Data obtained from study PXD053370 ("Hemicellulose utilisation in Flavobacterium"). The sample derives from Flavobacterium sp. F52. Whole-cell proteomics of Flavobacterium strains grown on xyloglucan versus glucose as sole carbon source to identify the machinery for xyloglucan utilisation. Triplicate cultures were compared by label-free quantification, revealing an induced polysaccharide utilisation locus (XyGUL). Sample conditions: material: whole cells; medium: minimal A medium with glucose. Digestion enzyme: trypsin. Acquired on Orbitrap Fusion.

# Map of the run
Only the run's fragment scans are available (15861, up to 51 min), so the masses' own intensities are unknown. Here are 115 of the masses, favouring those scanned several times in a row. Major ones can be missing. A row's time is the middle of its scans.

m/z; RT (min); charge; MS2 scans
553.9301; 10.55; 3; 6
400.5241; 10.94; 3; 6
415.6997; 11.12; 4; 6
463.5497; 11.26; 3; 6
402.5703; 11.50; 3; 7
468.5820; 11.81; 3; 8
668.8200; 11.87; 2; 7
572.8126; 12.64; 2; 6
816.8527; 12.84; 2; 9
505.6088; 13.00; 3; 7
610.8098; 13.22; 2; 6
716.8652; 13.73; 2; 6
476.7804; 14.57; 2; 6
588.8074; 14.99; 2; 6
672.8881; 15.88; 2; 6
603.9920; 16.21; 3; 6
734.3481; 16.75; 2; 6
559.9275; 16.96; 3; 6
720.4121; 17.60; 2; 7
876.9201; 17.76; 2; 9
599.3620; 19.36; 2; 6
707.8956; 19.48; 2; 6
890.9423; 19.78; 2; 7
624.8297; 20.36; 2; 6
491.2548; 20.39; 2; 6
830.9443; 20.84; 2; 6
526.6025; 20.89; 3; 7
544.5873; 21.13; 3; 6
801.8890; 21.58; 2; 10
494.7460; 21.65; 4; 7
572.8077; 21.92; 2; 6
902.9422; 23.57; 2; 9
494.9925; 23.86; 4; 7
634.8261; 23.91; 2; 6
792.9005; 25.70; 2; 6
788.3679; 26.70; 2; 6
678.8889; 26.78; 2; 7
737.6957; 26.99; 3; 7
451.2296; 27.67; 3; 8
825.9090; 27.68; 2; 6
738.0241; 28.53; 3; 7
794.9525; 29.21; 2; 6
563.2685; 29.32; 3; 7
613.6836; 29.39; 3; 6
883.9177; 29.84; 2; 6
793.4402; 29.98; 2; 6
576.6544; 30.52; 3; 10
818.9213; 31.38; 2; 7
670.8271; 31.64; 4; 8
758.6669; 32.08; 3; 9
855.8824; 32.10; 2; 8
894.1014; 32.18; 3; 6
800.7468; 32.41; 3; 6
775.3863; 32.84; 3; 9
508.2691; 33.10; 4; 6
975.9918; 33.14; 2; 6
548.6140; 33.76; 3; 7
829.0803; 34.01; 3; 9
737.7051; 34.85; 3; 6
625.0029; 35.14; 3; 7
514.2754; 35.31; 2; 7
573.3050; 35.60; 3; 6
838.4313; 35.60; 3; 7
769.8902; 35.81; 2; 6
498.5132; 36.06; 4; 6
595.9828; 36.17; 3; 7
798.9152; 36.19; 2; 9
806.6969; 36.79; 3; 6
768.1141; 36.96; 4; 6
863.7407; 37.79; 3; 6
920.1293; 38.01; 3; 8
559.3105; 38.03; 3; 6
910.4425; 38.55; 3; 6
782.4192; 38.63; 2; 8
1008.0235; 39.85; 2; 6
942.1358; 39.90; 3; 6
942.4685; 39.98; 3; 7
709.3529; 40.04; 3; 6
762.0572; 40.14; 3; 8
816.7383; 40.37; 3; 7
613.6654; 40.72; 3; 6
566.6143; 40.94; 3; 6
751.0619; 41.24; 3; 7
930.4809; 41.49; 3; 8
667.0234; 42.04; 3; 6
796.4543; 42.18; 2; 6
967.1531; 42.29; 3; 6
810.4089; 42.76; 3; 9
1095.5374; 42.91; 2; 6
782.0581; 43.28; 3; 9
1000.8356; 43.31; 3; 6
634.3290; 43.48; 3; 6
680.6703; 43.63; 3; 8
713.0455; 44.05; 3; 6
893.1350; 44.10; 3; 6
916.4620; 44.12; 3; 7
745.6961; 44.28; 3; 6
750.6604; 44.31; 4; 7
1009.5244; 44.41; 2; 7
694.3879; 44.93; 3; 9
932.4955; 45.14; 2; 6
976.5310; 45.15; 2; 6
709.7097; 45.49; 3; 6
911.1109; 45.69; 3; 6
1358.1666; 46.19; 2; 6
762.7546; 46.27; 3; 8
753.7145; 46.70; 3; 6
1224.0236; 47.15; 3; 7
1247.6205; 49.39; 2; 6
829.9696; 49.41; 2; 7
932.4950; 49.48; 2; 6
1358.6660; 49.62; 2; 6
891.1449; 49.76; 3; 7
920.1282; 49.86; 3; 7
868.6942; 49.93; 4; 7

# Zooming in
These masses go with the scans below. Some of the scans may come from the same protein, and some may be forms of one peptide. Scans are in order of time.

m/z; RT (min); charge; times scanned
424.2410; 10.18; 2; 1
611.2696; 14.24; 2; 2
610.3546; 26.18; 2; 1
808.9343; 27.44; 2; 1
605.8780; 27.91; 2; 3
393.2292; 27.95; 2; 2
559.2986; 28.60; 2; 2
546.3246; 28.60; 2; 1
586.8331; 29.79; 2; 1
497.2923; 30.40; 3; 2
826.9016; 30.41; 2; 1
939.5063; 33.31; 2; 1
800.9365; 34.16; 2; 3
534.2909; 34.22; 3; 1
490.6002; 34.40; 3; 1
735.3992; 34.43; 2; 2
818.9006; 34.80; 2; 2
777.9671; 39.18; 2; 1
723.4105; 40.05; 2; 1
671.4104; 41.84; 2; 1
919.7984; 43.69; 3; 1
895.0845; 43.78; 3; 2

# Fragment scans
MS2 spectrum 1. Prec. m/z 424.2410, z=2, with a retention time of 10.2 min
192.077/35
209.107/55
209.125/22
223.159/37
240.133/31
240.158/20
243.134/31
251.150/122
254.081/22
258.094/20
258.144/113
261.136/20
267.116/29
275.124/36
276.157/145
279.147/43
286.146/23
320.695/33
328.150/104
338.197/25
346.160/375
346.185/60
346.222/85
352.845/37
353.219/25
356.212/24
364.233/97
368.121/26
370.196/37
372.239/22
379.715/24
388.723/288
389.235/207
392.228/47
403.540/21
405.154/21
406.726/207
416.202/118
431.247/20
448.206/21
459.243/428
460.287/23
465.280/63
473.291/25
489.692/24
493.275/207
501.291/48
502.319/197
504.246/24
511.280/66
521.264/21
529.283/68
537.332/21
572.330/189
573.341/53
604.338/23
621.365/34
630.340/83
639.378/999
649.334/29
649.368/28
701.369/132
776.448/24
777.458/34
Fragment assignments: 276.157 is y2, 389.235 is y3, 502.319 is y4, 639.378 is y5, 776.448 is y6, 388.723 is y6(2+), 346.160 is b3, 459.243 is b4, 572.330 is b5, 701.369 is b6, 258.144 is y2-H2O, 621.365 is y5-H2O, 379.715 is y6-H2O(2+), 328.150 is b3-H2O, 431.247 is a4, 243.134 is LE internal, 251.150 is HL internal, 275.124 is HH internal, 364.233 is HLL internal, 493.275 is HLLE internal, 501.291 is HHLL internal
Top candidate: AHHLLEK
Conf.: 99%

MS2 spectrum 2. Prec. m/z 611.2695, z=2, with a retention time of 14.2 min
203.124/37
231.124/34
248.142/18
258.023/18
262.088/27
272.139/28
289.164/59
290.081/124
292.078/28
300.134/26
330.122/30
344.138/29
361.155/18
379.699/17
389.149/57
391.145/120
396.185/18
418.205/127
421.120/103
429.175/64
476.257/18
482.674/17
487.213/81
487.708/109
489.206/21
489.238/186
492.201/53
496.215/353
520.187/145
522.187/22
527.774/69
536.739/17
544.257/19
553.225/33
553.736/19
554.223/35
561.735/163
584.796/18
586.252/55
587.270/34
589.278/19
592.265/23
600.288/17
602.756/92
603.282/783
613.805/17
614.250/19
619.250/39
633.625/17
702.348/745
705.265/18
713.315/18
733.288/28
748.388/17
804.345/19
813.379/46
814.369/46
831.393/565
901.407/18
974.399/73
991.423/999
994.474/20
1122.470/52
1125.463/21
Fragment assignments: 289.164 is y2, 418.205 is y3, 489.238 is y4, 603.282 is y5, 702.348 is y6, 831.393 is y7, 991.423 is y8, 496.215 is y8(2+), 1122.470 is y9, 561.735 is y9(2+), 391.145 is b3, 520.187 is b4, 619.250 is b5, 733.288 is b6, 804.345 is b7, 272.139 is y2-NH3, 586.252 is y5-NH3, 813.379 is y7-H2O, 814.369 is y7-NH3, 974.399 is y8-NH3, 487.213 is y8-H2O(2+), 487.708 is y8-NH3(2+), 553.225 is y9-NH3(2+), 203.124 is a2, 602.756 is parent-NH3(2+), 290.081 is C[Carbamidomethyl]E internal, 292.078 is MC[Carbamidomethyl] internal, 389.149 is C[Carbamidomethyl]EV internal, 421.120 is MC[Carbamidomethyl]E internal
Top candidate: VMC[Carbamidomethyl]EVNAENR
Conf.: 99%

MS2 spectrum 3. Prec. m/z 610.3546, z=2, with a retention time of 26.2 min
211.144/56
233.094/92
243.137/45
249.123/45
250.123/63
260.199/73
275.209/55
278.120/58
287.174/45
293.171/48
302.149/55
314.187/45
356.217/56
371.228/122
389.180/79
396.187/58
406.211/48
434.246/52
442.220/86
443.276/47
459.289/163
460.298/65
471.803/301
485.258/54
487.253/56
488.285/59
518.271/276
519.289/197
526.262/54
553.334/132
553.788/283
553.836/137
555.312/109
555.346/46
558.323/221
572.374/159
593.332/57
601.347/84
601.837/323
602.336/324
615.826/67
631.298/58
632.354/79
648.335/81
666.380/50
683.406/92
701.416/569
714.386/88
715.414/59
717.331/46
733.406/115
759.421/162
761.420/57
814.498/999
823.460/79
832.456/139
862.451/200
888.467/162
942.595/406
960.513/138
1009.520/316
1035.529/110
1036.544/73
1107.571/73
Fragment assignments: 260.199 is y2, 459.289 is y4, 572.374 is y5, 701.416 is y6, 814.498 is y7, 942.595 is y8, 471.803 is y8(2+), 553.334 is y9(2+), 406.211 is b3, 519.289 is b4, 648.335 is b5, 761.420 is b6, 832.456 is b7, 960.513 is b8, 371.228 is y3-NH3, 555.346 is y5-NH3, 683.406 is y6-H2O, 389.180 is b3-NH3, 631.298 is b5-NH3, 250.123 is a2, 601.347 is parent-H2O(2+), 601.837 is parent-NH3(2+), 356.217 is IEI internal, 553.836 is y9(2+)+i, 602.336 is parent-NH3(2+)+i
Top candidate: NYKIEIAQIK
Conf.: 99%

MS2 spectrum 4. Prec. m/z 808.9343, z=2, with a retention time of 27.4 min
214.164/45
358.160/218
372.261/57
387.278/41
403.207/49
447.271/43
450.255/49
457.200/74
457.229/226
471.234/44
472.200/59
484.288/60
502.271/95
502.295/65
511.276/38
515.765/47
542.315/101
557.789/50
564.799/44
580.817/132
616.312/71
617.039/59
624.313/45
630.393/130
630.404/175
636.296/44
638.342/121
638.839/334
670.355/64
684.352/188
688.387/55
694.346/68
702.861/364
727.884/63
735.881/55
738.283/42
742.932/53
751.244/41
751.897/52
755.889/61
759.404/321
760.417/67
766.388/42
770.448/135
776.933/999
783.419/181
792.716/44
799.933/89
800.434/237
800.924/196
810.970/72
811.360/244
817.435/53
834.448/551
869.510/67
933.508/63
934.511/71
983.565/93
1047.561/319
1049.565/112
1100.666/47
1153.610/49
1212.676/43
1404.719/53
Fragment assignments: 387.278 is y3, 502.295 is y4, 630.393 is y5, 834.448 is y7, 933.508 is y8, 1047.561 is y9, 580.817 is y10(2+), 638.342 is y11(2+), 1404.719 is y12, 702.861 is y12(2+), 759.404 is y13(2+), 457.229 is b4, 684.352 is b6, 783.419 is b7, 484.288 is y4-H2O, 770.448 is y7-CH4SO, 817.435 is y7-NH3, 983.565 is y9-CH4SO, 515.765 is y9-NH3(2+), 694.346 is y12-NH3(2+), 766.388 is b7-NH3, 776.933 is parent-CH4SO(2+), 799.933 is parent-H2O(2+), 800.434 is parent-NH3(2+), 358.160 is LED internal, 472.200 is EDLN internal, 934.511 is y8+i
Top candidate: VLEDLNVGM[Oxidation]KDVIR
Conf.: 99%

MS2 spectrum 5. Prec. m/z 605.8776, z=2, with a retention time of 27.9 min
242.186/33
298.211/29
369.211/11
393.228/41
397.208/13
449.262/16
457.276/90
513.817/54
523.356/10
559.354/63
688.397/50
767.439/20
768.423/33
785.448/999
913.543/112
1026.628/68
Fragment assignments: 559.354 is y5, 688.397 is y6, 785.448 is y7, 393.228 is y7(2+), 913.543 is y8, 457.276 is y8(2+), 1026.628 is y9, 513.817 is y9(2+), 298.211 is b3, 523.356 is b5, 767.439 is y7-H2O, 768.423 is y7-NH3, 242.186 is LK internal, 397.208 is PEGL internal
Top candidate: AILKPEGLLTR
Conf.: 99%

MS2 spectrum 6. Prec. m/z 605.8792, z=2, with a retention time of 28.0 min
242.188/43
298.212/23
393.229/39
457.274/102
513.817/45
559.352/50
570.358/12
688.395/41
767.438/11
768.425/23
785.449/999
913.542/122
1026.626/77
Same precursor as scan 5 and at about the same time. The peaks in common include that scan's y5, y6, y7, y7(2+), y8, y8(2+), y9 and y9(2+).
Fragment assignments: 559.352 is y5, 688.395 is y6, 785.449 is y7, 393.229 is y7(2+), 913.542 is y8, 457.274 is y8(2+), 1026.626 is y9, 513.817 is y9(2+), 570.358 is y10(2+), 298.212 is b3, 767.438 is y7-H2O, 768.425 is y7-NH3
Top candidate: AILKPEGLLTR
Conf.: 99%

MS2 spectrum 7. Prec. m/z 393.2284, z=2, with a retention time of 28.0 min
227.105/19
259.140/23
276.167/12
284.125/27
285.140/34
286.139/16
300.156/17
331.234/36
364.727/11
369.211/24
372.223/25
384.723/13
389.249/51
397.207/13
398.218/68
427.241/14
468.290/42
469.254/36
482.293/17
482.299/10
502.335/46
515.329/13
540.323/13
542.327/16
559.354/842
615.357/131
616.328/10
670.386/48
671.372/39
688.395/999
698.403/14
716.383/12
Fragment assignments: 276.167 is y2, 389.249 is y3, 502.335 is y4, 559.354 is y5, 688.395 is y6, 227.105 is b2, 284.125 is b3, 397.207 is b4, 259.140 is y2-NH3, 372.223 is y3-NH3, 542.327 is y5-NH3, 670.386 is y6-H2O, 671.372 is y6-NH3, 369.211 is a4, 384.723 is parent-NH3(2+), 300.156 is EGL internal
Top candidate: PEGLLTR
Conf.: 99%

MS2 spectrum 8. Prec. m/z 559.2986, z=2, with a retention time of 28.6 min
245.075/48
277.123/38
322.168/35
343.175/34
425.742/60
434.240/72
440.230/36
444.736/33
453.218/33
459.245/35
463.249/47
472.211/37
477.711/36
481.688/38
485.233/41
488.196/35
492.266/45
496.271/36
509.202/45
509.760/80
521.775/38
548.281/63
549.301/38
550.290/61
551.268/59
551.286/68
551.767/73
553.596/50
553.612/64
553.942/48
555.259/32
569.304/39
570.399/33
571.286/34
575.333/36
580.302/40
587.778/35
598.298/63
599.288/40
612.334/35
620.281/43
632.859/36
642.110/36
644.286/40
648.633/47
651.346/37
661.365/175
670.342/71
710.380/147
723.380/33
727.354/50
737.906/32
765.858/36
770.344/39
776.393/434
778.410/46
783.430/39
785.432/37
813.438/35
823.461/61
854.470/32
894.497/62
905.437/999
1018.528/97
Compared with scan 4, the neutral mass is about 499.27 Da lighter. Recurring here: that scan's b7. Moved by the same mass, divided by the ion's charge: that scan's y8 to 434.240 (y4 here), y9 to 548.281 (y5 here), y12 to 905.437 (y8 here), y12(2+) to 453.218 (y8(2+) here), y13(2+) to 509.760 (y9(2+) here).
Fragment assignments: 434.240 is y4, 548.281 is y5, 661.365 is y6, 776.393 is y7, 905.437 is y8, 453.218 is y8(2+), 1018.528 is y9, 509.760 is y9(2+), 783.430 is b7, 550.290 is parent-H2O(2+), 245.075 is ED internal
Top candidate: VLEDLNVGMK
Conf.: 99%

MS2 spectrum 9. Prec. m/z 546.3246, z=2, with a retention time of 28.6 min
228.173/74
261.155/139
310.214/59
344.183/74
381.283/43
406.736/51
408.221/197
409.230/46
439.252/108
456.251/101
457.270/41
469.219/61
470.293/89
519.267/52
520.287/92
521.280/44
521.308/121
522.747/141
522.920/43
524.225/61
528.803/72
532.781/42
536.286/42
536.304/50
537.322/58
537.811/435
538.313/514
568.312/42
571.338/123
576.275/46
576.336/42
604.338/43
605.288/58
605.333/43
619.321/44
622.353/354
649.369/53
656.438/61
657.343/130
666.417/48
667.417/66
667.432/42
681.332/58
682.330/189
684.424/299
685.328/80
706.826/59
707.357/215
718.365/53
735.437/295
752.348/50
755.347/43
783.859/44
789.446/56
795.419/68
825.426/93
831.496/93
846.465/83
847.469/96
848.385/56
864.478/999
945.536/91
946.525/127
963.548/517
Fragment assignments: 261.155 is y2, 408.221 is y3, 521.308 is y4, 622.353 is y5, 735.437 is y6, 864.478 is y7, 963.548 is y8, 228.173 is b2, 470.293 is b4, 571.338 is b5, 684.424 is b6, 831.496 is b7, 945.536 is b8, 604.338 is y5-H2O, 605.333 is y5-NH3, 846.465 is y7-H2O, 946.525 is y8-NH3, 666.417 is b6-H2O, 537.322 is parent-H2O(2+), 537.811 is parent-NH3(2+), 344.183 is ELT internal, 538.313 is parent-NH3(2+)+i
Top candidate: KVELTLFNK
Conf.: 99%

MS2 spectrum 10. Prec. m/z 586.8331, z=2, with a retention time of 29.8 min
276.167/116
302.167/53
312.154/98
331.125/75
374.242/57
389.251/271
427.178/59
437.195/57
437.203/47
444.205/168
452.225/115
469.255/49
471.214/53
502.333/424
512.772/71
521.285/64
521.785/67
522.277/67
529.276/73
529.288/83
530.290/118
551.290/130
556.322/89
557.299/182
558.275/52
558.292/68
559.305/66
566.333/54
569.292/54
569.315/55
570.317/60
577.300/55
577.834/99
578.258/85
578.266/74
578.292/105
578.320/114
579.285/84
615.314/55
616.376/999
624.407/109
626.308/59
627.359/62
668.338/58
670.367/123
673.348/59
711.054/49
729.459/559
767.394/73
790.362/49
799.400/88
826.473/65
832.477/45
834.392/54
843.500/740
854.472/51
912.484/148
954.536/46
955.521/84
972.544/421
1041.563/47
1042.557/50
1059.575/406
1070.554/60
Fragment assignments: 276.167 is y2, 389.251 is y3, 502.333 is y4, 616.376 is y5, 729.459 is y6, 843.500 is y7, 972.544 is y8, 1059.575 is y9, 530.290 is y9(2+), 444.205 is b4, 557.299 is b5, 826.473 is y7-NH3, 954.536 is y8-H2O, 955.521 is y8-NH3, 1041.563 is y9-H2O, 1042.557 is y9-NH3, 521.285 is y9-H2O(2+), 521.785 is y9-NH3(2+), 312.154 is b3-H2O, 427.178 is b4-NH3, 767.394 is b7-NH3, 302.167 is a3, 577.834 is parent-H2O(2+), 578.320 is parent-NH3(2+), 331.125 is SEN internal
Top candidate: LSENLNLITR
Conf.: 99%

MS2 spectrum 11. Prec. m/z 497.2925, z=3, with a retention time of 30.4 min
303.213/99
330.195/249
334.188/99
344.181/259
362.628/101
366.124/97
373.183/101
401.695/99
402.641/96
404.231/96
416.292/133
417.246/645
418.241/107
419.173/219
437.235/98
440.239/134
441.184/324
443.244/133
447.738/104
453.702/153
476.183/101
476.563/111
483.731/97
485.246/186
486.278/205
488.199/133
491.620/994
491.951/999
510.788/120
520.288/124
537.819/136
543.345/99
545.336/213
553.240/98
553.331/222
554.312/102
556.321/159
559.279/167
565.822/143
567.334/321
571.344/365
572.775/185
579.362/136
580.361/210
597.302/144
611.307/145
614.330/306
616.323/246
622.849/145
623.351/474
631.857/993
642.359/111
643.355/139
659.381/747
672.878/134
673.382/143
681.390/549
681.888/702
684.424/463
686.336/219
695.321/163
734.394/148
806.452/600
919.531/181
Compared with scan 9, the neutral mass is about 398.22 Da heavier. Recurring here: that scan's b5 and b6. Shifted by that mass: that scan's y2 to 659.381 (y5 here), y3 to 806.452 (y6 here), y4 to 919.531 (y7 here).
Fragment assignments: 417.246 is y3, 545.336 is y4, 659.381 is y5, 330.195 is y5(2+), 806.452 is y6, 919.531 is y7, 510.788 is y8(2+), 567.334 is y9(2+), 631.857 is y10(2+), 681.390 is y11(2+), 571.344 is b5, 684.424 is b6, 642.359 is y5-NH3, 622.849 is y10-H2O(2+), 623.351 is y10-NH3(2+), 672.878 is y11-NH3(2+), 553.331 is b5-H2O, 554.312 is b5-NH3, 543.345 is a5, 491.620 is parent-NH3(3+), 344.181 is ELT internal, 491.951 is parent-NH3(3+)+i, 673.382 is y11-NH3(2+)+i, 681.888 is y11(2+)+i
Top candidate: KVELTLFNKIER
Conf.: 99%

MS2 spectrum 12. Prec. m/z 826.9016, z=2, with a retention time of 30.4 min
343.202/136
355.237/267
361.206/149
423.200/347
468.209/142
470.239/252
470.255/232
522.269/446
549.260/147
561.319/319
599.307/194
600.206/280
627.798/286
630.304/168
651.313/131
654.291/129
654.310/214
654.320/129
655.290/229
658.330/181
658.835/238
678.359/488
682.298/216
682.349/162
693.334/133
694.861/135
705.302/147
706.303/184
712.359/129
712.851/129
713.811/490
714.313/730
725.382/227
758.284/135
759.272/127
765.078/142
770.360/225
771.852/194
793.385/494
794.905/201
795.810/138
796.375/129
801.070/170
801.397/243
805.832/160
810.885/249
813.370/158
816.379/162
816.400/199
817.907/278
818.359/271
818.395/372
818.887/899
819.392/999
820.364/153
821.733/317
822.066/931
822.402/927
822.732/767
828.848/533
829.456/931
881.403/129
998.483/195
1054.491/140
Fragment assignments: 423.200 is y3, 522.269 is y4, 678.359 is y6, 793.385 is y7, 1054.491 is y9, 713.811 is y12(2+), 770.360 is y13(2+), 355.237 is b3, 470.255 is b4, 599.307 is b5, 705.302 is y12-NH3(2+), 817.907 is parent-H2O(2+), 818.395 is parent-NH3(2+), 714.313 is y12(2+)+i
Top candidate: ILQDENFDGVVTM[Oxidation]R
Conf.: 99%

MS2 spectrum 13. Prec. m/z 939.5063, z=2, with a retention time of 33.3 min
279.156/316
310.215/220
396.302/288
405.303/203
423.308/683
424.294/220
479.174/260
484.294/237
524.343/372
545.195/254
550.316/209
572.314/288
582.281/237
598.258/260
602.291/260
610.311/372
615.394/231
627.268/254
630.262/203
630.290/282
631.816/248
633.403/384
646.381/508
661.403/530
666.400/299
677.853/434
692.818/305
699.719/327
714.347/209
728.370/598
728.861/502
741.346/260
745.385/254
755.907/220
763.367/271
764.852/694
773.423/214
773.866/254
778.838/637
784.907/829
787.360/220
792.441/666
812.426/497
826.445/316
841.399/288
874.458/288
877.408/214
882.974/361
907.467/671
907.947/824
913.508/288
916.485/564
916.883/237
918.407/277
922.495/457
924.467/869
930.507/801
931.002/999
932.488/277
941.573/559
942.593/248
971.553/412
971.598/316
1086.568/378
Fragment assignments: 646.381 is y5, 971.553 is y8, 1086.568 is y9, 677.853 is y11(2+), 728.370 is y12(2+), 784.907 is y13(2+), 882.974 is y15(2+), 310.215 is b3, 524.343 is b5, 661.403 is b6, 792.441 is b7, 907.467 is b8, 745.385 is b13(2+), 874.458 is y15-NH3(2+), 633.403 is a6, 930.507 is parent-H2O(2+), 931.002 is parent-NH3(2+)
Top candidate: LPVLTHMDPLDKETLR
Conf.: 99%

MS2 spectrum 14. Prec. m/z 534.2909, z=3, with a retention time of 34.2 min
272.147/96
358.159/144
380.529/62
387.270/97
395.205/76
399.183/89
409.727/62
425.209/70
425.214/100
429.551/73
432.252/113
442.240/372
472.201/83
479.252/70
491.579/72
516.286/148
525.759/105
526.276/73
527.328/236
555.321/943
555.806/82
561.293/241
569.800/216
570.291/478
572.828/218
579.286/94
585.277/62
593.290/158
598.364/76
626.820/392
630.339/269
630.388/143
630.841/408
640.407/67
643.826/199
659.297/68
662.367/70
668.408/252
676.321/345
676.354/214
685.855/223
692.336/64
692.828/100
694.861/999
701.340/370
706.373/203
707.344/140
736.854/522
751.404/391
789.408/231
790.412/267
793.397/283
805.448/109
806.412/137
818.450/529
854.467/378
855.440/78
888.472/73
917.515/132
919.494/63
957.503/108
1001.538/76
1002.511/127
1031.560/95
Compared with scan 4, the neutral mass is about 16.00 Da lighter. The peaks in common include scan 4's y3 and y5. Shifted by that mass, divided by the ion's charge: that scan's y7 to 818.450, y8 to 917.515, y9 to 1031.560, y10(2+) to 572.828, y11(2+) to 630.339.
Fragment assignments: 387.270 is y3, 630.388 is y5, 818.450 is y7, 409.727 is y7(2+), 917.515 is y8, 1031.560 is y9, 516.286 is y9(2+), 572.828 is y10(2+), 630.339 is y11(2+), 694.861 is y12(2+), 751.404 is y13(2+), 685.855 is y12-H2O(2+), 358.159 is LED internal, 472.201 is EDLN internal, 630.841 is y11(2+)+i
Top candidate: VLEDLNVGMKDVIR
Conf.: 90%

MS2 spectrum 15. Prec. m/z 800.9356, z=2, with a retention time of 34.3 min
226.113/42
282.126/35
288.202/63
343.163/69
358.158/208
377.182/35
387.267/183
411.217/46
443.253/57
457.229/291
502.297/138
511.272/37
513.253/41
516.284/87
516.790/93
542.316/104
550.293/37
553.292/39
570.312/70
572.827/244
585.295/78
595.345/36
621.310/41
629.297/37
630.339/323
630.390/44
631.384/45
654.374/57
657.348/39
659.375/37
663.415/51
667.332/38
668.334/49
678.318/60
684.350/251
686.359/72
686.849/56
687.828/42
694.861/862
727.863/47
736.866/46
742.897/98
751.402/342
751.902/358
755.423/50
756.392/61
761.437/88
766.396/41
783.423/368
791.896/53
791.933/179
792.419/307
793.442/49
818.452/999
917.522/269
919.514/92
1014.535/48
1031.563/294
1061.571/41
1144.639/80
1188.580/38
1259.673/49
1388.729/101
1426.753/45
The same neutral mass as scan 14, at another charge and at about the same time. Recurring here: that scan's y7, y8, y9, y9(2+), y10(2+), y11(2+), y12(2+) and y13(2+).
Fragment assignments: 288.202 is y2, 387.267 is y3, 502.297 is y4, 630.390 is y5, 761.437 is y6, 818.452 is y7, 917.522 is y8, 1031.563 is y9, 516.284 is y9(2+), 1144.639 is y10, 572.827 is y10(2+), 1259.673 is y11, 630.339 is y11(2+), 1388.729 is y12, 694.861 is y12(2+), 751.402 is y13(2+), 457.229 is b4, 570.312 is b5, 684.350 is b6, 783.423 is b7, 550.293 is b10(2+), 1426.753 is b13, 1014.535 is y9-NH3, 742.897 is y13-NH3(2+), 667.332 is b6-NH3, 766.396 is b7-NH3, 542.316 is a5, 755.423 is a7, 791.933 is parent-H2O(2+), 792.419 is parent-NH3(2+), 358.158 is LED internal, 516.790 is y9(2+)+i, 751.902 is y13(2+)+i
Top candidate: VLEDLNVGMKDVIR
Conf.: 99%

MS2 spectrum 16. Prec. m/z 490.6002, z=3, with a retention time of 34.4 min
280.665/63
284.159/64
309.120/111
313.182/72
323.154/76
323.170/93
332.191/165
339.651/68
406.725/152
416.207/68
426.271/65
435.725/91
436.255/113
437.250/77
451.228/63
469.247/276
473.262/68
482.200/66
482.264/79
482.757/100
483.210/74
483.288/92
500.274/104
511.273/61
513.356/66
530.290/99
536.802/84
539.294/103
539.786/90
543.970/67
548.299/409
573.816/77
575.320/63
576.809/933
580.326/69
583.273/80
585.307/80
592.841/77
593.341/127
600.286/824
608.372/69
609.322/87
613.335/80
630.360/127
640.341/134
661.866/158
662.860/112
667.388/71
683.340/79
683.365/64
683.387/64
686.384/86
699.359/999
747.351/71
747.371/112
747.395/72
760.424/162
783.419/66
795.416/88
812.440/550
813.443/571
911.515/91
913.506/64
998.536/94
Fragment assignments: 332.191 is y3, 469.247 is y4, 600.286 is y5, 699.359 is y6, 812.440 is y7, 406.725 is y7(2+), 911.515 is y8, 998.536 is y9, 548.299 is y10(2+), 576.809 is y11(2+), 661.866 is y13(2+), 583.273 is y5-NH3, 795.416 is y7-NH3, 539.294 is y10-H2O(2+), 539.786 is y10-NH3(2+), 640.341 is b7-H2O, 284.159 is PSV internal, 813.443 is y7+i
Top candidate: FGIGPSVLVMHQGK
Conf.: 99%

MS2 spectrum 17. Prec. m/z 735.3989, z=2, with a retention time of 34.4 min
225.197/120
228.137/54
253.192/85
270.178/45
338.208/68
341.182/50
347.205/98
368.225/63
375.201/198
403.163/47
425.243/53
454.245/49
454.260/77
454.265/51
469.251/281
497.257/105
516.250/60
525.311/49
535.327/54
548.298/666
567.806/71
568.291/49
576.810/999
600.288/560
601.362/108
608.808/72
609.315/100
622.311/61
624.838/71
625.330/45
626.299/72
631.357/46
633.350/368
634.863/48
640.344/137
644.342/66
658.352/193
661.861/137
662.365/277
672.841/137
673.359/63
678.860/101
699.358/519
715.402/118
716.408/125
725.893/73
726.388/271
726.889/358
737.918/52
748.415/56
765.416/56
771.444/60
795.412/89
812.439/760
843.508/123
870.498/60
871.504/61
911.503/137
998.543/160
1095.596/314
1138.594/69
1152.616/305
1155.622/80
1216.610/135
Same neutral mass as scan 16, in a different charge state and at about the same time. Recurring here: scan 16's y5, y6, y7, y8, y9, y10(2+), y11(2+) and y13(2+).
Fragment assignments: 469.251 is y4, 600.288 is y5, 699.358 is y6, 812.439 is y7, 911.503 is y8, 998.543 is y9, 1095.596 is y10, 548.298 is y10(2+), 1152.616 is y11, 576.810 is y11(2+), 633.350 is y12(2+), 661.861 is y13(2+), 375.201 is b4, 658.352 is b7, 771.444 is b8, 870.498 is b9, 1138.594 is b11, 795.412 is y7-NH3, 567.806 is y11-H2O(2+), 568.291 is y11-NH3(2+), 454.245 is b5-H2O, 640.344 is b7-H2O, 624.838 is b12-H2O(2+), 625.330 is b12-NH3(2+), 347.205 is a4, 726.388 is parent-H2O(2+), 726.889 is parent-NH3(2+), 341.182 is GPSV internal, 871.504 is b9+i
Top candidate: FGIGPSVLVMHQGK
Conf.: 99%

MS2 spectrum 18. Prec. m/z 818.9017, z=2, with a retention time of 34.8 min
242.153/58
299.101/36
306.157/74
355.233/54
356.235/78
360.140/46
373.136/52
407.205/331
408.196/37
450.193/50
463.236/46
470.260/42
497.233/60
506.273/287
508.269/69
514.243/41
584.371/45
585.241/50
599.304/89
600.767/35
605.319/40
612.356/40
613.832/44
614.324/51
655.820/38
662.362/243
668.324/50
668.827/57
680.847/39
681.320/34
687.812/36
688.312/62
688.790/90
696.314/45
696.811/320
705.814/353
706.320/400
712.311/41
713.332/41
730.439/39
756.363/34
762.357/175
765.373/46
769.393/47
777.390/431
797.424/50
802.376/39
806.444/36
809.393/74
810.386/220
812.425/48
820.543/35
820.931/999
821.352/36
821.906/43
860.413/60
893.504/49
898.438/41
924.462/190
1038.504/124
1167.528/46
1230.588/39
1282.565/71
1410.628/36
Compared with scan 12, this peptide measures about 16.00 Da lighter. Recurring here: scan 12's b3, b4 and b5. Moved by the same mass: scan 12's y3 to 407.205, y4 to 506.273, y6 to 662.362, y7 to 777.390, y9 to 1038.504.
Fragment assignments: 306.157 is y2, 407.205 is y3, 506.273 is y4, 662.362 is y6, 777.390 is y7, 924.462 is y8, 1038.504 is y9, 1167.528 is y10, 1282.565 is y11, 1410.628 is y12, 705.814 is y12(2+), 762.357 is y13(2+), 355.233 is b3, 470.260 is b4, 599.304 is b5, 713.332 is b6, 860.413 is b7, 1230.588 is b11, 696.811 is y12-H2O(2+), 696.314 is b6-NH3, 810.386 is parent-NH3(2+), 373.136 is QDE internal, 706.320 is y12(2+)+i
Top candidate: ILQDENFDGVVTMR
Conf.: 99%

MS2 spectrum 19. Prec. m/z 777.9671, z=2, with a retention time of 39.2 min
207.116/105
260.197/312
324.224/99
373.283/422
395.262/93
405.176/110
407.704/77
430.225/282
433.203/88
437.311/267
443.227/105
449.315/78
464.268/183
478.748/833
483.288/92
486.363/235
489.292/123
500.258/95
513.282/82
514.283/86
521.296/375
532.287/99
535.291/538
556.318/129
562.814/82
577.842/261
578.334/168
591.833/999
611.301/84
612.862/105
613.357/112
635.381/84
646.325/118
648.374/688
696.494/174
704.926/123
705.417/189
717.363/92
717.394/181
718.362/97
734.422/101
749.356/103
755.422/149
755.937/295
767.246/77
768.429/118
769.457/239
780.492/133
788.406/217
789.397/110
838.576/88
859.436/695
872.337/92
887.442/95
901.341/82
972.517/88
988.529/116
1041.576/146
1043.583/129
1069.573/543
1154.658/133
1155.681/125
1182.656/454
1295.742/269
Fragment assignments: 260.197 is y2, 373.283 is y3, 486.363 is y4, 696.494 is y6, 838.576 is y8, 646.325 is b6, 717.363 is b7, 788.406 is b8, 859.436 is b9, 430.225 is b9(2+), 478.748 is b10(2+), 1069.573 is b11, 535.291 is b11(2+), 1182.656 is b12, 591.833 is b12(2+), 1295.742 is b13, 648.374 is b13(2+), 704.926 is b14(2+), 612.862 is y12-H2O(2+), 613.357 is y12-NH3(2+), 500.258 is b5-NH3, 1041.576 is a11, 1154.658 is a12, 769.457 is parent-NH3(2+), 395.262 is APLI internal, 405.176 is GFEA internal, 433.203 is VGFE internal, 437.311 is PLII internal
Top candidate: GRVGFEAAAPLIIIK
Conf.: 99%

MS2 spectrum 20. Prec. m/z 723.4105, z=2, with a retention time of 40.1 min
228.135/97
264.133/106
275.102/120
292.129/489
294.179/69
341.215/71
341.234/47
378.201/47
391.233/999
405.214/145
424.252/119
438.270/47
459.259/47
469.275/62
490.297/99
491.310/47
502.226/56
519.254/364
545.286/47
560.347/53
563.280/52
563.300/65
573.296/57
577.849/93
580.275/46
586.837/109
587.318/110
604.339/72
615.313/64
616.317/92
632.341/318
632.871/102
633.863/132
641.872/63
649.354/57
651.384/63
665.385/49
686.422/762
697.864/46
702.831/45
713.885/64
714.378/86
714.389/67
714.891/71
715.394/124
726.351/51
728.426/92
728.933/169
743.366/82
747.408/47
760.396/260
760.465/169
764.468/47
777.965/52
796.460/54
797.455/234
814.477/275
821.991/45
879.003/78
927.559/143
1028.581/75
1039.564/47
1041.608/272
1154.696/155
Fragment assignments: 294.179 is y2, 391.233 is y3, 490.297 is y4, 686.422 is y6, 814.477 is y7, 927.559 is y8, 1041.608 is y9, 1154.696 is y10, 577.849 is y10(2+), 641.872 is y11(2+), 292.129 is b2, 405.214 is b3, 519.254 is b4, 632.341 is b5, 760.396 is b6, 797.455 is y7-NH3, 275.102 is b2-NH3, 502.226 is b4-NH3, 615.313 is b5-NH3, 743.366 is b6-NH3, 264.133 is a2, 714.891 is parent-NH3(2+), 228.135 is IN internal, 341.215 is INI internal, 424.252 is QPVV internal, 438.270 is IQPV internal, 469.275 is QINI internal
Top candidate: YQINIQPVVPFK
Conf.: 99%

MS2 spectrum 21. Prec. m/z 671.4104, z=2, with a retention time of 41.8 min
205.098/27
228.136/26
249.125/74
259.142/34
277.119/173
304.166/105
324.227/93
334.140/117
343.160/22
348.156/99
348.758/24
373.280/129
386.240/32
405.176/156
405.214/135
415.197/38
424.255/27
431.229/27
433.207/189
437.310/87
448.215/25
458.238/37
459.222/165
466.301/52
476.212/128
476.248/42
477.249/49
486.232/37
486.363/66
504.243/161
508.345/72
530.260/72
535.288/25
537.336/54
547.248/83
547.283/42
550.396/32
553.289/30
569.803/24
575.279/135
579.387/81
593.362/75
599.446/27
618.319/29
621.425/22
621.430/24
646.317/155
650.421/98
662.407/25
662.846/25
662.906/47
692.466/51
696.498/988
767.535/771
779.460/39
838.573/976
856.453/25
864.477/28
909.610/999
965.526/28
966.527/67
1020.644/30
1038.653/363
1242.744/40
Relative to scan 19, the neutral mass is about 213.11 Da lighter. The peaks in common include that scan's y3, y4, y6 and y8. Moved by the same mass: scan 19's b6 to 433.207 (b4 here), b7 to 504.243 (b5 here), b8 to 575.279 (b6 here), b9 to 646.317 (b7 here), b11 to 856.453 (b9 here).
Fragment assignments: 373.280 is y3, 486.363 is y4, 599.446 is y5, 696.498 is y6, 767.535 is y7, 838.573 is y8, 909.610 is y9, 1038.653 is y10, 593.362 is y11(2+), 1242.744 is y12, 304.166 is b3, 433.207 is b4, 504.243 is b5, 575.279 is b6, 646.317 is b7, 856.453 is b9, 1020.644 is y10-H2O, 415.197 is b4-H2O, 486.232 is b5-H2O, 405.214 is a4, 476.248 is a5, 547.283 is a6, 618.319 is a7, 662.407 is parent-H2O(2+), 205.098 is GF internal, 277.119 is FE internal, 324.227 is PLI internal, 334.140 is GFE internal, 343.160 is EAAA internal, 348.156 is FEA internal, 405.176 is GFEA internal, 437.310 is PLII internal, 550.396 is PLIII internal
Top candidate: VGFEAAAPLIIIK
Conf.: 99%

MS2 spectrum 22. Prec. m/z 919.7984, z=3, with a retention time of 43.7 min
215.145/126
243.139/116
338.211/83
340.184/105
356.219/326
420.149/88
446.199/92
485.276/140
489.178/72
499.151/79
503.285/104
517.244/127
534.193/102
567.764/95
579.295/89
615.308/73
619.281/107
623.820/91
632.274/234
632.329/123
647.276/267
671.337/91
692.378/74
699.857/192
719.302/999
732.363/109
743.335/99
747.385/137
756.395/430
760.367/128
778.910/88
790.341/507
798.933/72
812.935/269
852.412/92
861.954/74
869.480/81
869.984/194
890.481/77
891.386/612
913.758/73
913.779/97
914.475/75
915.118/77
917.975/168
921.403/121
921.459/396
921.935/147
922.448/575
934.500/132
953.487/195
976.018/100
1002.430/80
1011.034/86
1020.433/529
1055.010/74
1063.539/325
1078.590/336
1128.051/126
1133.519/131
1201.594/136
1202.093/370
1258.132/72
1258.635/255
Fragment assignments: 517.244 is y4, 632.274 is y5, 719.302 is y6, 790.341 is y7, 891.386 is y8, 446.199 is y8(2+), 1020.433 is y9, 1133.519 is y10, 917.975 is y17(2+), 953.487 is y18(2+), 1063.539 is y20(2+), 1128.051 is y21(2+), 1201.594 is y22(2+), 1258.132 is y23(2+), 356.219 is b3, 503.285 is b4, 632.329 is b5, 852.412 is b7, 699.857 is b13(2+), 756.395 is b14(2+), 812.935 is b15(2+), 869.480 is b16(2+), 1002.430 is y9-H2O, 1055.010 is y20-NH3(2+), 338.211 is b3-H2O, 485.276 is b4-H2O, 671.337 is b6-H2O, 747.385 is b14-H2O(2+), 1011.034 is b19-H2O(2+), 913.779 is parent-H2O(3+), 1202.093 is y22(2+)+i
Top candidate: EILFEGYAPHGIAILIETASDNNNR
Conf.: 99%

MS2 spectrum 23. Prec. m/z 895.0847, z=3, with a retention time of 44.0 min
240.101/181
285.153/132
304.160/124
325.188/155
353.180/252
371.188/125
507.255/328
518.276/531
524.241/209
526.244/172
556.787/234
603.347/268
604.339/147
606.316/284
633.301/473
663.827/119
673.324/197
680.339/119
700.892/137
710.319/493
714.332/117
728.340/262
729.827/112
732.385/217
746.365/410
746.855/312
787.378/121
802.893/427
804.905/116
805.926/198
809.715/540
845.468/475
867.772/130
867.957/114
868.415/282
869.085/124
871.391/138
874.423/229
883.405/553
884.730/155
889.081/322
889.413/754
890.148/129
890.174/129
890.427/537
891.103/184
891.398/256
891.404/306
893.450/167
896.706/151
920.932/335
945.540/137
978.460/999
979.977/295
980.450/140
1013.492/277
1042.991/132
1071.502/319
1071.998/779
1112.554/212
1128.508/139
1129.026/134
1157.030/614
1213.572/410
Fragment assignments: 518.276 is y4, 633.301 is y5, 893.450 is y7, 746.365 is y12(2+), 802.893 is y13(2+), 868.415 is y14(2+), 978.460 is y16(2+), 1071.502 is y17(2+), 1128.508 is y18(2+), 1157.030 is y19(2+), 1213.572 is y20(2+), 371.188 is b3, 728.340 is b6, 891.398 is b7, 663.827 is y11-H2O(2+), 240.101 is b2-H2O, 353.180 is b3-H2O, 524.241 is b5-H2O, 710.319 is b6-H2O, 729.827 is b12-H2O(2+), 889.081 is parent-H2O(3+), 889.413 is parent-NH3(3+), 285.153 is LGN internal, 1071.998 is y17(2+)+i
Top candidate: EQLGNWYGMLFHEGQFLDPVM[Oxidation]R
Conf.: 99%

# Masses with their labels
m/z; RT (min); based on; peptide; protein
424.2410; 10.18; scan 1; AHHLLEK; argG
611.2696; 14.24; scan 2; VMC[Carbamidomethyl]EVNAENR; rpsI
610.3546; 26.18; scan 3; NYKIEIAQIK; DNA segregation ATPase FtsK/SpoIIIE, S-DNA-T family (A0ABY0LNP1)
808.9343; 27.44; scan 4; VLEDLNVGM[Oxidation]KDVIR; Enamine deaminase RidA, house cleaning of reactive enamine intermediates, YjgF/YER057c/UK114 family (A0ABY0LJF6)
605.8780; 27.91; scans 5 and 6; AILKPEGLLTR; a variant or close relative of rpsI
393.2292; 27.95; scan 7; PEGLLTR; rpsI
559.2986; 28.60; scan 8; VLEDLNVGMK; Enamine deaminase RidA, house cleaning of reactive enamine intermediates, YjgF/YER057c/UK114 family (A0ABY0LJF6)
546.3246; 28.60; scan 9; KVELTLFNK; DNA segregation ATPase FtsK/SpoIIIE, S-DNA-T family (A0ABY0LNP1)
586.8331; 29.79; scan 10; LSENLNLITR; Transporter (A0A444W2H7)
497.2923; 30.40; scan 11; KVELTLFNKIER; DNA segregation ATPase FtsK/SpoIIIE, S-DNA-T family (A0ABY0LNP1)
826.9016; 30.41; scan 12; ILQDENFDGVVTM[Oxidation]R; -
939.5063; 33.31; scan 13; LPVLTHMDPLDKETLR; -
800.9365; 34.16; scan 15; VLEDLNVGMKDVIR; Enamine deaminase RidA, house cleaning of reactive enamine intermediates, YjgF/YER057c/UK114 family (A0ABY0LJF6)
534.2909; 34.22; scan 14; VLEDLNVGMKDVIR; Enamine deaminase RidA, house cleaning of reactive enamine intermediates, YjgF/YER057c/UK114 family (A0ABY0LJF6)
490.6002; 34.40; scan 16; FGIGPSVLVMHQGK; Transporter (A0A444W2H7)
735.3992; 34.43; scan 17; FGIGPSVLVMHQGK; Transporter (A0A444W2H7)
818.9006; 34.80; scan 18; ILQDENFDGVVTMR; -
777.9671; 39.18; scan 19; GRVGFEAAAPLIIIK; argG
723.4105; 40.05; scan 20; YQINIQPVVPFK; Transporter (A0A444W2H7)
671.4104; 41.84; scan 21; VGFEAAAPLIIIK; argG
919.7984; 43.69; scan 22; EILFEGYAPHGIAILIETASDNNNR; Probable transcriptional regulatory protein NU08_4570 (A0A444VS08)
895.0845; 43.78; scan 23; EQLGNWYGMLFHEGQFLDPVM[Oxidation]R; argG

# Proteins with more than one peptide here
- Scans 1, 19, 21 and 23: 4 peptides of argininosuccinate synthase (argG, A0AAC9D402, Flavobacterium anhuiense). These scans cover residues 263-284 and 296-317 of its 397 residues.
- Scans 2, 5, 6 and 7: 3 peptides of Small ribosomal subunit protein uS9 (rpsI, A0A444VUA6, Flavobacterium anhuiense) or of its close relatives.
- Scans 3, 9 and 11: 3 peptides of DNA segregation ATPase FtsK/SpoIIIE, S-DNA-T family (SAMN02927916_1805, A0ABY0LNP1, Flavobacterium anhuiense). These scans cover residues 365-374 and 517-528 of its 819 residues.
- Scans 4, 8, 14 and 15: 2 peptides of Enamine deaminase RidA, house cleaning of reactive enamine intermediates, YjgF/YER057c/UK114 family (SAMN02927916_1555, A0ABY0LJF6, Flavobacterium anhuiense). These scans cover residues 61-74 of its 126 residues.
- Scans 10, 16, 17 and 20: 3 peptides of Transporter (NU08_0749, A0A444W2H7, Flavobacterium anhuiense). These scans cover residues 65-86 and 146-159 of its 267 residues.